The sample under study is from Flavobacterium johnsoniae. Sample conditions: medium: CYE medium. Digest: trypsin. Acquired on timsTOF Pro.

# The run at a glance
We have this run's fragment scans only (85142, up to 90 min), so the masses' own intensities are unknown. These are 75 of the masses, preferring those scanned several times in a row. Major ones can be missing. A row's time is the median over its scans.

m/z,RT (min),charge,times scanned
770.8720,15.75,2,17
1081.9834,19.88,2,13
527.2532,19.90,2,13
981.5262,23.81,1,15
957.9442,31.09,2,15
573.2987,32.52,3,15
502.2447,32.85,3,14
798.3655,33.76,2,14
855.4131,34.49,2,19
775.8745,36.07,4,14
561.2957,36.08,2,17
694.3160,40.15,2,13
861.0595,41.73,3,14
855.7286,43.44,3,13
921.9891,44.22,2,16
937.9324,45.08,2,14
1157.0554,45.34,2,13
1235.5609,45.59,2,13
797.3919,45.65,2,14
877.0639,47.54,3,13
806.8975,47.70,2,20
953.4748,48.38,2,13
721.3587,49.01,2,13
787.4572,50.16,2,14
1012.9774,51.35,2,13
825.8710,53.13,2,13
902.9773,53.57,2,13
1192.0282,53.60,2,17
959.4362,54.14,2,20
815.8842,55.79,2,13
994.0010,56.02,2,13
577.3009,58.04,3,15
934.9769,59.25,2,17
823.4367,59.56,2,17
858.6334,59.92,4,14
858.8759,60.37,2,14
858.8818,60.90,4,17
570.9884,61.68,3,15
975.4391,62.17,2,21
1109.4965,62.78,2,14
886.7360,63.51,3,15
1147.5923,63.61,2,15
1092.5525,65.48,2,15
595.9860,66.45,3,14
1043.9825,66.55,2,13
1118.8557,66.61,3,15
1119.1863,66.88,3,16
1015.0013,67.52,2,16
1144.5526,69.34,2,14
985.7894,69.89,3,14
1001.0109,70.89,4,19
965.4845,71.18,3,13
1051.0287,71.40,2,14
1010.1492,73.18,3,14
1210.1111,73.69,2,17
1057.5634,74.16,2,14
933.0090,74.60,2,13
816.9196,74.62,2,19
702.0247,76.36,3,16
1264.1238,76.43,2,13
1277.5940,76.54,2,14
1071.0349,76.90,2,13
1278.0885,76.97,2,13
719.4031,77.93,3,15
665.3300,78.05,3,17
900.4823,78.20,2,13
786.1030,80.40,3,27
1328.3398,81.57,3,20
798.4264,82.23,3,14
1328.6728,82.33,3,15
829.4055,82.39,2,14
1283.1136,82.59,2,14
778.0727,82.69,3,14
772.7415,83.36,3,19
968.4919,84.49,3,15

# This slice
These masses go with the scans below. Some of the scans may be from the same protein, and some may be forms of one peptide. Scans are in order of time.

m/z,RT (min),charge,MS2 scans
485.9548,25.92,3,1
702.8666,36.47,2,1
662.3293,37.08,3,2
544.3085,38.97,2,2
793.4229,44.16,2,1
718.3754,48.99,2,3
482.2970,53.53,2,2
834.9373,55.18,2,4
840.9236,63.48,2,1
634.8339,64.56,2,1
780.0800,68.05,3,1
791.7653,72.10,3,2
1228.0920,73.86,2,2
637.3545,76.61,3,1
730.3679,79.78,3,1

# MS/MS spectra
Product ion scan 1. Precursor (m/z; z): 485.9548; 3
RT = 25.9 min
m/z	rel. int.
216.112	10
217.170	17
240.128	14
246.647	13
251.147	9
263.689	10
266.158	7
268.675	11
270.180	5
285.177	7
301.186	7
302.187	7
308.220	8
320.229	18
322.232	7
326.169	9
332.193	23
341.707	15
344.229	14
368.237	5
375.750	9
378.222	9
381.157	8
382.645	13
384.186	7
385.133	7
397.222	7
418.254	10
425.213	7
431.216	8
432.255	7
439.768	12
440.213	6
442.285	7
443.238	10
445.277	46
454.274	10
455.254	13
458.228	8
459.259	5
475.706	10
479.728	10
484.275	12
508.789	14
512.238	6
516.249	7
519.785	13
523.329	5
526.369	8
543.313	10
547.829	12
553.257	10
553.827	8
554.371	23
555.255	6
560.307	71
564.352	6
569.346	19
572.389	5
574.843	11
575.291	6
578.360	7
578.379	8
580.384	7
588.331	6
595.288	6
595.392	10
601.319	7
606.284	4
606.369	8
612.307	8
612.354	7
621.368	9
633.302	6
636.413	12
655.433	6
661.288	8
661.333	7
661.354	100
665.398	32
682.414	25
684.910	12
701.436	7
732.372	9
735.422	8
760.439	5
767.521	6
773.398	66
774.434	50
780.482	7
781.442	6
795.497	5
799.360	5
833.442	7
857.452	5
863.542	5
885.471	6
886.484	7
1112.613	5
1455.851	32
Match: SKKPIQLTDIGQK, high, 99%
Peak labels: [(661.35, "y6"), (560.31, "y5"), (774.43, "y7"), (445.28, "y4"), (665.40, "b6-NH3"), (1455.85, "precursor"), (682.41, "b6"), (332.19, "y3"), (554.37, "b5"), (344.23, "b3"), (684.91, "y12++"), (443.24, "y8-NH3++"), (553.83, "b10-H2O++"), (458.23, "internal-QLTD"), (526.37, "a5"), (612.35, "y11-NH3++"), (885.47, "y8-NH3"), (1112.61, "y10"), (795.50, "b7")]

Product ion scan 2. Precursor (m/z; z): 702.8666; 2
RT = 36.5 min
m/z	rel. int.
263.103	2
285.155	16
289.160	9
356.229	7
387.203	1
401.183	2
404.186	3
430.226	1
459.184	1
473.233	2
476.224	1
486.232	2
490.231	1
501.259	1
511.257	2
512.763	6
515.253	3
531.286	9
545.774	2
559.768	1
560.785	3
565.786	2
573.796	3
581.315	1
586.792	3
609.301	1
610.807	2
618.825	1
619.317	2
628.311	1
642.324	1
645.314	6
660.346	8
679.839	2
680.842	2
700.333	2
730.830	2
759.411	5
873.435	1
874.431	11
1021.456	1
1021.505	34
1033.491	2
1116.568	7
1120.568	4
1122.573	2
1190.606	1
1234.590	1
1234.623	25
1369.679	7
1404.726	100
Match: K[Acetyl]NSKNTISNSNR, low, 50%; alternatively [Acetyl]-KNSKNTISNSNR, low, 40%
Peak labels, assuming the first: [(1234.62, "y11"), (285.16, "b2"), (289.16, "y2"), (1116.57, "b10"), (1120.57, "y10"), (560.79, "y10++"), (490.23, "y4"), (609.30, "y11-NH3++"), (387.20, "y7-H2O++")]

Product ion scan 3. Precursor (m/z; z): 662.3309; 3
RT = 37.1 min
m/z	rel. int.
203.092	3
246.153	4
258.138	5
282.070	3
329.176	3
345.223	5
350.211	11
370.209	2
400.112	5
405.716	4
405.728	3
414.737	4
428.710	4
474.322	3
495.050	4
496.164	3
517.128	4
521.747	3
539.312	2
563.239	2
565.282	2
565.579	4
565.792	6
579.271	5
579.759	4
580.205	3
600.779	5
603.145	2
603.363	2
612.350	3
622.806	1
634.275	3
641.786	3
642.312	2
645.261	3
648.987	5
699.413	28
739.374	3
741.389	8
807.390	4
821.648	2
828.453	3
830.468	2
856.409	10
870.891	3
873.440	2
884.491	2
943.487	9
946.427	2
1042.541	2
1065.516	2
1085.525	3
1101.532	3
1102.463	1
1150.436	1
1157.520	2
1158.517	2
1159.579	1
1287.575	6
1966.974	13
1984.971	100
Match: TGRPETVDWDEPEKVAR, high, 99%
Peak labels: [(1984.97, "precursor"), (699.41, "y6"), (350.21, "y6++"), (856.41, "b8"), (943.49, "y8"), (741.39, "b7"), (345.22, "y3"), (579.27, "b10++"), (414.74, "y7++"), (246.15, "y2"), (428.71, "b8++"), (405.73, "y7-H2O++"), (521.75, "b9++"), (828.45, "y7"), (642.31, "b6"), (1158.52, "b10 isotope"), (565.28, "y9++"), (1157.52, "b10"), (622.81, "y10++")]

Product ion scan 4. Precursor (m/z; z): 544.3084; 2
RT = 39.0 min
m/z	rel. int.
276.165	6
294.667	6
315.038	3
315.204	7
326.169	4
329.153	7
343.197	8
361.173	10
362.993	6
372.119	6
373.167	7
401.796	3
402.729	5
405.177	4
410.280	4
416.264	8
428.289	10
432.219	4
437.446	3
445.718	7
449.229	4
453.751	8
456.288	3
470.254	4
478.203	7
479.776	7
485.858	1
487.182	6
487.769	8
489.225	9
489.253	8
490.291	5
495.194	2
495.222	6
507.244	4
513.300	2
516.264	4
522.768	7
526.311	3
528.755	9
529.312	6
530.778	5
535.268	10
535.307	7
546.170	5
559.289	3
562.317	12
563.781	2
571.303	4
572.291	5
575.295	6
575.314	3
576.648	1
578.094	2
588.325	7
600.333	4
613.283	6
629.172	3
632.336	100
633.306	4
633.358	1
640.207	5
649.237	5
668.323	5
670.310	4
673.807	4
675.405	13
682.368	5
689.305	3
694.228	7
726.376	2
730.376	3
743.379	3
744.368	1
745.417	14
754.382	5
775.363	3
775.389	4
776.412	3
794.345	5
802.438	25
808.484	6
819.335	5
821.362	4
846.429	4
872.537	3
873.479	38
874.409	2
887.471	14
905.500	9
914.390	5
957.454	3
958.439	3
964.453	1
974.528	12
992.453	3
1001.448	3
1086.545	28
Match: LTAGIGGEITR, high, 99%
Peak labels: [(632.34, "y6"), (873.48, "y9"), (802.44, "y8"), (745.42, "y7"), (974.53, "y10"), (428.29, "a5"), (343.20, "b4"), (487.77, "y10++"), (535.31, "precursor-H2O++"), (315.20, "a4"), (276.17, "y2"), (456.29, "b5"), (575.31, "y5"), (513.30, "b6")]

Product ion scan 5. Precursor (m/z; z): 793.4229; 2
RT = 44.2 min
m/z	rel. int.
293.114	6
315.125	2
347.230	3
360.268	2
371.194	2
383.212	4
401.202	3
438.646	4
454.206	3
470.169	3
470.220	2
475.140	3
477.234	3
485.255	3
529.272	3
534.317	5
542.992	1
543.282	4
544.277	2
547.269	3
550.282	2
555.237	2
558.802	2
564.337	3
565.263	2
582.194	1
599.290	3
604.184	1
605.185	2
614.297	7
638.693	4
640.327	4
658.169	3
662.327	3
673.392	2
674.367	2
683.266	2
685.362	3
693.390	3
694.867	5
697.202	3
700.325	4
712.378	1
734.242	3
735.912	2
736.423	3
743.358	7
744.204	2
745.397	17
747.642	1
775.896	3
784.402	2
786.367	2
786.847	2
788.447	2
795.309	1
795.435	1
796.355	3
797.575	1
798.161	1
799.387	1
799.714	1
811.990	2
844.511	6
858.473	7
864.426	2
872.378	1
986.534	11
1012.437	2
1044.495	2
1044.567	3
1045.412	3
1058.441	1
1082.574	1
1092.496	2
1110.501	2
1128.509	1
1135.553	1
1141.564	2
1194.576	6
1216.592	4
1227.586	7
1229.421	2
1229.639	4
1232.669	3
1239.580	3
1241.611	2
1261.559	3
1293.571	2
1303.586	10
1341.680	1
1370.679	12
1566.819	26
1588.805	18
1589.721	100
Match: DKLGEAENGDVVLVK, fairly high, 90%
Peak labels: [(1227.59, "b12"), (614.30, "b12++"), (743.36, "b7"), (543.28, "b5"), (1229.64, "y12"), (662.33, "b13-NH3++"), (735.91, "y14++"), (1110.50, "b11-H2O"), (1128.51, "b11")]

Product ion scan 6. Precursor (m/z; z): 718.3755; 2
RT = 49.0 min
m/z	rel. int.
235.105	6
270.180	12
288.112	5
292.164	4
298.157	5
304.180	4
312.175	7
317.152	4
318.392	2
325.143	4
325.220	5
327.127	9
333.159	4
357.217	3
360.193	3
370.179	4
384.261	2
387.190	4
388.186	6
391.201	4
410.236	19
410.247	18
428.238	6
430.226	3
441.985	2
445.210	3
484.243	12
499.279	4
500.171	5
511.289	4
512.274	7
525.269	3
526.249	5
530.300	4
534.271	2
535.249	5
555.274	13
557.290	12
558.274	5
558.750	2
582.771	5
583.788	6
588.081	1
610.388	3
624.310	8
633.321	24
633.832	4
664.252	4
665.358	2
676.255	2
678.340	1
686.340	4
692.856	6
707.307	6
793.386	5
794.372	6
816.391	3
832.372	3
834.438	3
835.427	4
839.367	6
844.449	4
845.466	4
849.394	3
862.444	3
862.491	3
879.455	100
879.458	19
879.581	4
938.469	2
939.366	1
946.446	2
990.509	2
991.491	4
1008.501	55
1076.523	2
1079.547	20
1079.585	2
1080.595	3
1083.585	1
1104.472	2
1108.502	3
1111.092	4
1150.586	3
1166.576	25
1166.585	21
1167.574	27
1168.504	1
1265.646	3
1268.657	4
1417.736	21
Match: GIVSAEPNLASSYK, high, 99%
Peak labels: [(1008.50, "y9"), (1167.57, "y11 isotope"), (1166.58, "y11"), (633.32, "y12++"), (1079.55, "y10"), (410.24, "b5-H2O"), (879.46, "y8"), (555.27, "y5"), (484.24, "y4"), (557.29, "b6"), (270.18, "b3"), (624.31, "y12-H2O++"), (583.79, "y11++"), (387.19, "internal-VSAE"), (292.16, "y2-H2O"), (991.49, "y9-NH3"), (862.44, "y8-NH3"), (357.22, "b4"), (1265.65, "y12"), (990.51, "y9-H2O")]

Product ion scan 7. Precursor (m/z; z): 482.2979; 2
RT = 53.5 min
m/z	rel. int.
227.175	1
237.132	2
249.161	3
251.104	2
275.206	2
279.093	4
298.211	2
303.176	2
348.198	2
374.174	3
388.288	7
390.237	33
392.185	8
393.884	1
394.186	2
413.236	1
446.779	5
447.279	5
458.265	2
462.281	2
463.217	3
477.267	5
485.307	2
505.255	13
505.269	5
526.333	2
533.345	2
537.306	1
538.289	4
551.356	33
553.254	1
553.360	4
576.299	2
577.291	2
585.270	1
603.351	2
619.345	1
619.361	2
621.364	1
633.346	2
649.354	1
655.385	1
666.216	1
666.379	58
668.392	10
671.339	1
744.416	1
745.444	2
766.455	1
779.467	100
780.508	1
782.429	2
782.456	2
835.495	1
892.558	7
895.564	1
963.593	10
Match: ALLDYLKK, high, 99%
Peak labels: [(779.47, "y6"), (666.38, "y5"), (390.24, "y6++"), (551.36, "y4"), (388.29, "y3"), (892.56, "y7"), (447.28, "y7++ isotope"), (446.78, "y7++"), (576.30, "b5"), (533.35, "y4-H2O"), (298.21, "b3"), (275.21, "y2"), (227.18, "internal-LL"), (649.35, "y5-NH3"), (413.24, "b4")]

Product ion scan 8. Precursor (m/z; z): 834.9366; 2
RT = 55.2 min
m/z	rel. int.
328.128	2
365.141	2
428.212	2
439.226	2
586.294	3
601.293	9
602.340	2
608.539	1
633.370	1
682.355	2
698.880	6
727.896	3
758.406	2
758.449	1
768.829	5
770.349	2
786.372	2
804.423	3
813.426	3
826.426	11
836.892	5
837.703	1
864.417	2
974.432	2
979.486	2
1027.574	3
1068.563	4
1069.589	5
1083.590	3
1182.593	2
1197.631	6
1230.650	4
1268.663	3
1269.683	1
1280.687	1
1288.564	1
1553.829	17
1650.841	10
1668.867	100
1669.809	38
Match: NTGKAEGQIALFTYR, high, 99%
Peak labels: [(1668.87, "precursor"), (826.43, "precursor-NH3++"), (601.29, "b6"), (698.88, "y12++"), (1197.63, "y10"), (1230.65, "b12"), (1068.56, "y9"), (1083.59, "b11"), (1268.66, "y11"), (586.29, "y4"), (428.21, "internal-EGQI"), (682.36, "y5-NH3"), (786.37, "b8"), (439.23, "y3")]

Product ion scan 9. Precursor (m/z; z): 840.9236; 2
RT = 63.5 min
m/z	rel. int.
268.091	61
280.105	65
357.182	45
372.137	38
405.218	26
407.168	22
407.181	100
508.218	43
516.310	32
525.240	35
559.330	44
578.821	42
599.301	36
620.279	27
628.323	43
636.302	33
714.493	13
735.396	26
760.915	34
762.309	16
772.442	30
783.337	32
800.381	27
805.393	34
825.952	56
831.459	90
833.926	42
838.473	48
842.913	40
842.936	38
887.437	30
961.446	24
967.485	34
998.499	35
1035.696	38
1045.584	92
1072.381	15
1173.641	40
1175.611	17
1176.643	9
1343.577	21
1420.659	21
Match: C[Carbamidomethyl]FVTQPTLSMQIQK, fairly high, 90%
Peak labels: [(407.18, "b3"), (1045.58, "y9"), (508.22, "b4"), (578.82, "y10-NH3++"), (1173.64, "y10"), (760.92, "y13++"), (516.31, "y4")]

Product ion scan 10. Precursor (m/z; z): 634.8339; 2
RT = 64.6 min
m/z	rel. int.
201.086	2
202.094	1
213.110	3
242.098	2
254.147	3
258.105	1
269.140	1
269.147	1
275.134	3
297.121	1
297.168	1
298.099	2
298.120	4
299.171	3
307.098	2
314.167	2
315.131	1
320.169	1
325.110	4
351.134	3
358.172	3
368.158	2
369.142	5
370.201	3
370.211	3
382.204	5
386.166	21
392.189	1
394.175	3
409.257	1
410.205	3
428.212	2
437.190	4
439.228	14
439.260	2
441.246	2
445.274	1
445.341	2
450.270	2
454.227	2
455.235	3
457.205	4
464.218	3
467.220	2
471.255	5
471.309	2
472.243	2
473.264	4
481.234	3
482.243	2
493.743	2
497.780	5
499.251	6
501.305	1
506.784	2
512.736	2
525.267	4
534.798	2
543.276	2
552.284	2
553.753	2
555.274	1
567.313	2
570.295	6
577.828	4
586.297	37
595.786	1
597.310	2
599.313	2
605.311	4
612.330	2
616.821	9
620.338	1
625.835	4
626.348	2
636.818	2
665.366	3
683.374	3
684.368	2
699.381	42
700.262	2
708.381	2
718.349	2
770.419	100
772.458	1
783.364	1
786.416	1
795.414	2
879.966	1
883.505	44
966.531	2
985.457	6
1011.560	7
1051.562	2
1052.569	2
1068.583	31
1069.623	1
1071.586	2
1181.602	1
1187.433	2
Relative to scan 8, this peptide measures about 400.21 Da lighter. The peaks in common include that scan's y3, y4 and y9. Moved by the same mass: scan 8's b6 to 201.09 (b2 here), b8 to 386.17 (b4 here), b11 to 683.37 (b7 here).
Match: AEGQIALFTYR, high, 99%
Peak labels: [(770.42, "y6"), (883.51, "y7"), (699.38, "y5"), (586.30, "y4"), (1068.58, "y9"), (386.17, "b4"), (439.23, "y3"), (1011.56, "y8"), (499.25, "b5"), (570.30, "b6"), (369.14, "b4-NH3"), (471.26, "a5"), (525.27, "internal-LFTY"), (625.84, "precursor-H2O++"), (481.23, "b5-H2O"), (683.37, "b7"), (665.37, "b7-H2O"), (299.17, "internal-GQI"), (358.17, "a4"), (552.28, "b6-H2O"), (428.21, "internal-EGQI"), (1052.57, "y9-NH3 isotope"), (599.31, "y10++"), (1051.56, "y9-NH3"), (201.09, "b2"), (368.16, "b4-H2O"), (534.80, "y9++"), (297.12, "internal-EGQ-H2O"), (258.11, "b3"), (320.17, "y2-H2O"), (315.13, "internal-EGQ")]

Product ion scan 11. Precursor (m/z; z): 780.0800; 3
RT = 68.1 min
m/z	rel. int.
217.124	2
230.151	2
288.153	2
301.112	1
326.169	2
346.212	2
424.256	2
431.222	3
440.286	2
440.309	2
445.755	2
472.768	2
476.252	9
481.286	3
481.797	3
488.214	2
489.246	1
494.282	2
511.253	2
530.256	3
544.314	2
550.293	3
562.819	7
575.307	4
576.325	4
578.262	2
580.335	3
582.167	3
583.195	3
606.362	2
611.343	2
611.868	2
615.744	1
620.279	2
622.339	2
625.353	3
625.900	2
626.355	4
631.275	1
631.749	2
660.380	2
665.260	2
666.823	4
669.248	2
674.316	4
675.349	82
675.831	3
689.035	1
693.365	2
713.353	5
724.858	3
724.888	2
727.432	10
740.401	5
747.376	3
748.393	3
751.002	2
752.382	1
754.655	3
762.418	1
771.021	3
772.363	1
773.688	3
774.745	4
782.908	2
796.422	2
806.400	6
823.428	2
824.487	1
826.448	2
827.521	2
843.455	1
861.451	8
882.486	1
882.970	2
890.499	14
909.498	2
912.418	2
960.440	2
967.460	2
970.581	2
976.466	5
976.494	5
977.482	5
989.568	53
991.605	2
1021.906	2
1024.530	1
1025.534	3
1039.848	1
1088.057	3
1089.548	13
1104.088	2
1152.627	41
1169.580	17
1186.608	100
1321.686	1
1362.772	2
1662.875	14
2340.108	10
Match: KPTLSSLYVYPLDNATVNQSK, high, 98%
Peak labels: [(1186.61, "y11"), (675.35, "y12++"), (989.57, "b9"), (1152.63, "b10"), (1169.58, "y11-NH3"), (1662.88, "b15"), (890.50, "b8"), (1089.55, "y10"), (727.43, "b7"), (476.25, "y4"), (861.45, "y8"), (806.40, "y14++"), (976.47, "y9"), (666.82, "y12-NH3++"), (575.31, "y5"), (431.22, "y8++"), (625.35, "b11++"), (1088.06, "b20-NH3++"), (823.43, "b15-NH3++"), (1362.77, "b12"), (445.76, "b8++"), (796.42, "b14++"), (440.29, "b4"), (511.25, "internal-PLDNA"), (326.17, "internal-PLD"), (301.11, "internal-DNA")]

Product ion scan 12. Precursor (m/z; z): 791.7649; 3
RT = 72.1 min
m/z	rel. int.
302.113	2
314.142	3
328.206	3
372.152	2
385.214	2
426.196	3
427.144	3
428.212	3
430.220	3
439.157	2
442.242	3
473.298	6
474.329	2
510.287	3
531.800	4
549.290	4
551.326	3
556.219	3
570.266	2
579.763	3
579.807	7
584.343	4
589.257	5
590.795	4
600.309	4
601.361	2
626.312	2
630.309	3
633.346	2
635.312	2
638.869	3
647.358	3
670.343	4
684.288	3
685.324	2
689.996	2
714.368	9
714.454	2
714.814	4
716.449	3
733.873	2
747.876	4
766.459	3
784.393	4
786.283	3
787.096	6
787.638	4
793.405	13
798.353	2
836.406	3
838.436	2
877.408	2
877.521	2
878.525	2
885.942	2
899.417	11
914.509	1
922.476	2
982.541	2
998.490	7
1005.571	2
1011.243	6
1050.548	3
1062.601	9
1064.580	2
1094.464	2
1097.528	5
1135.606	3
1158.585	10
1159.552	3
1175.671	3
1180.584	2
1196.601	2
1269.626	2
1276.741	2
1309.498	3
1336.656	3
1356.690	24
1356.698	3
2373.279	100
Match: DLRDANVDVVTIGQYLQPTKK, high, 99%
Peak labels: [(2373.28, "precursor"), (899.42, "b8"), (1062.60, "y9"), (998.49, "b9"), (549.29, "b10++"), (531.80, "y9++"), (784.39, "b7"), (590.80, "b11-H2O++"), (584.34, "y5-NH3"), (1175.67, "y10"), (638.87, "y11++"), (1180.58, "b11-H2O"), (1276.74, "y11"), (601.36, "y5"), (1064.58, "y19-NH3++"), (385.21, "b3"), (685.32, "b6"), (1005.57, "y8"), (714.45, "y6"), (877.52, "y7")]

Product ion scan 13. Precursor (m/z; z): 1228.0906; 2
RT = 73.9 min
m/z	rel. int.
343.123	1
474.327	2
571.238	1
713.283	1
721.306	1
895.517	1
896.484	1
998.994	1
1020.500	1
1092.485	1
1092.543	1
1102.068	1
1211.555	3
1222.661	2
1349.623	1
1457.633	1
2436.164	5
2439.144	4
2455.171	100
Match: NGTDVDQNNFQIQSGSFETLIK, low, 60%
Peak labels: [(2455.17, "precursor"), (474.33, "y4"), (1222.66, "y11"), (1092.54, "y10-NH3"), (713.28, "b7-NH3"), (1457.63, "b13-NH3")]

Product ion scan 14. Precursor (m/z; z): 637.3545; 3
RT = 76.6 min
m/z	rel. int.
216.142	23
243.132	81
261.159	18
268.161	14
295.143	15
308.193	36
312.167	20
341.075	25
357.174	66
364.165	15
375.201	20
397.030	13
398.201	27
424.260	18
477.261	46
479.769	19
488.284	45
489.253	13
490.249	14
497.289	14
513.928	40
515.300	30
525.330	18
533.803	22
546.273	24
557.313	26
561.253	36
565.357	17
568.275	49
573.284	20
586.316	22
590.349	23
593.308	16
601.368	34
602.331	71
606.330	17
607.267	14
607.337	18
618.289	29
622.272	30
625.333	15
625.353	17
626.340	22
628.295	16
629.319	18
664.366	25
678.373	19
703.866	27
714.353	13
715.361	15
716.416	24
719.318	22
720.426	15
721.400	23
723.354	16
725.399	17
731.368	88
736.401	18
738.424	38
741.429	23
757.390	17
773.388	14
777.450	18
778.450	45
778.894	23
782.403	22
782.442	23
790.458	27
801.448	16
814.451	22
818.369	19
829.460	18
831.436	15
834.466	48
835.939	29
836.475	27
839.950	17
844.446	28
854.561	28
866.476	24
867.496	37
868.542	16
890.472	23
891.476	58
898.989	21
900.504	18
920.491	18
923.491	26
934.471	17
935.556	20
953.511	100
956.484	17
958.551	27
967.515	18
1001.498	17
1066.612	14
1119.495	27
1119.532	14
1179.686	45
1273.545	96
Match: IENINFLLSQINLNHK, high, 99%
Peak labels: [(953.51, "y8"), (731.37, "b6"), (243.13, "b2"), (357.17, "b3"), (834.47, "y14++"), (477.26, "y8++"), (488.28, "internal-INFL"), (1179.69, "y10"), (738.42, "y6"), (844.45, "b7"), (866.48, "y7"), (721.40, "y6-NH3"), (590.35, "y10++"), (890.47, "y15-NH3++"), (533.80, "y9++"), (898.99, "y15++"), (375.20, "internal-INF"), (777.45, "y13++"), (625.33, "y5"), (1066.61, "y9"), (714.35, "b6-NH3")]

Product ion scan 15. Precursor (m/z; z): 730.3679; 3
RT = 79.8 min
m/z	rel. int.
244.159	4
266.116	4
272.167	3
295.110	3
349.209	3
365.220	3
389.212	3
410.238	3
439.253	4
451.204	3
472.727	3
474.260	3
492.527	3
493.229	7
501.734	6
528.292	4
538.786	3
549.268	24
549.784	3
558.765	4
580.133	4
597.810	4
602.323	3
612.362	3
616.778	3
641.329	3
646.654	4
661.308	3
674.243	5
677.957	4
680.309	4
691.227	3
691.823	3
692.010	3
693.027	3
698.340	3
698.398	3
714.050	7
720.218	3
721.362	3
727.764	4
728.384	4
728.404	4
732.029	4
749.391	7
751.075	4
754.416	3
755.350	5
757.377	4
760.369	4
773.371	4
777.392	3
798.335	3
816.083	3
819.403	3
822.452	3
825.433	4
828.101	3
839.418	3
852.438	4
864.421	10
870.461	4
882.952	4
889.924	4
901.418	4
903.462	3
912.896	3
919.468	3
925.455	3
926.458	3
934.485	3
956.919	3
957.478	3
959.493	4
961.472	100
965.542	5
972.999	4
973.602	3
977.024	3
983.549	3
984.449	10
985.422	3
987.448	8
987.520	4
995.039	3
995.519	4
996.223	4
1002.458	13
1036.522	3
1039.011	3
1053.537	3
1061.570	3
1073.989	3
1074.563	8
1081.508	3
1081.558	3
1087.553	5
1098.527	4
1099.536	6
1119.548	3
Match: MNPNTTLETLIPDFQGIER, fairly high, 90%
Peak labels: [(961.47, "y8"), (1002.46, "b9"), (864.42, "y7"), (984.45, "b9-H2O"), (1074.56, "y9"), (749.39, "y6"), (755.35, "b7-NH3"), (1098.53, "b10-NH3"), (901.42, "b8"), (439.25, "internal-LIPD"), (472.73, "y8-NH3++"), (602.32, "y5"), (474.26, "y4"), (985.42, "b9-NH3")]

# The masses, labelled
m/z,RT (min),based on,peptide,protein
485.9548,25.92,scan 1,SKKPIQLTDIGQK,"LysR family transcriptional regulator, hydrogen peroxide-inducible genes activator (A0A1M5J0J2)"
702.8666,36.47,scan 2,K[Acetyl]NSKNTISNSNR (site uncertain),TPM domain-containing protein (A5FIP4)
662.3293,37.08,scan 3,TGRPETVDWDEPEKVAR,lipA
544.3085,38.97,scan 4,LTAGIGGEITR,TPM domain-containing protein (A5FIP4)
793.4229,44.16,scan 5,DKLGEAENGDVVLVK,rnr
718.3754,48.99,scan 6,GIVSAEPNLASSYK,Zoocin A peptidase family M23 (A5FNQ4)
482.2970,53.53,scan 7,ALLDYLKK,rpsO
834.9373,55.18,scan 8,NTGKAEGQIALFTYR,rpsO
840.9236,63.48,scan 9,C[Carbamidomethyl]FVTQPTLSMQIQK,"LysR family transcriptional regulator, hydrogen peroxide-inducible genes activator (A0A1M5J0J2)"
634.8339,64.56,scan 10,AEGQIALFTYR,rpsO
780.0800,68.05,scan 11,KPTLSSLYVYPLDNATVNQSK,Zoocin A peptidase family M23 (A5FNQ4)
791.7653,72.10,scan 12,DLRDANVDVVTIGQYLQPTKK,lipA
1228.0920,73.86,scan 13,NGTDVDQNNFQIQSGSFETLIK (uncertain),"LysR family transcriptional regulator, hydrogen peroxide-inducible genes activator (A0A1M5J0J2), if the peptide is right"
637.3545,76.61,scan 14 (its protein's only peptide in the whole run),IENINFLLSQINLNHK,Peptidase M41 domain-containing protein (A5FHI3) (rests on one peptide)
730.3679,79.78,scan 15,MNPNTTLETLIPDFQGIER,lipA

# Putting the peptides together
- Scans 1 and 9: 2 peptides of LysR family transcriptional regulator, hydrogen peroxide-inducible genes activator (SAMN05444388_102323, A0A1M5J0J2). These scans cover residues 25-38 and 51-63 of its 313 residues. Scan 13 may belong here too.
- Scans 2 and 4: 2 peptides of TPM domain-containing protein (Fjoh_1889, A5FIP4). These scans cover residues 2-13 and 134-144 of its 272 residues.
- Scans 3, 12 and 15: 3 peptides of Lipoyl synthase (lipA, A5FNF9). These scans cover residues 79-95, 133-151 and 223-243 of its 288 residues.
- Scans 6 and 11: 2 peptides of Zoocin A peptidase family M23 (Fjoh_0119, A5FNQ4). These scans cover residues 186-206 and 316-329 of its 562 residues.
- Scans 7, 8 and 10: 3 peptides of Small ribosomal subunit protein uS15 (rpsO, A5FJZ2). These scans cover residues 20-34 and 64-71 of its 88 residues.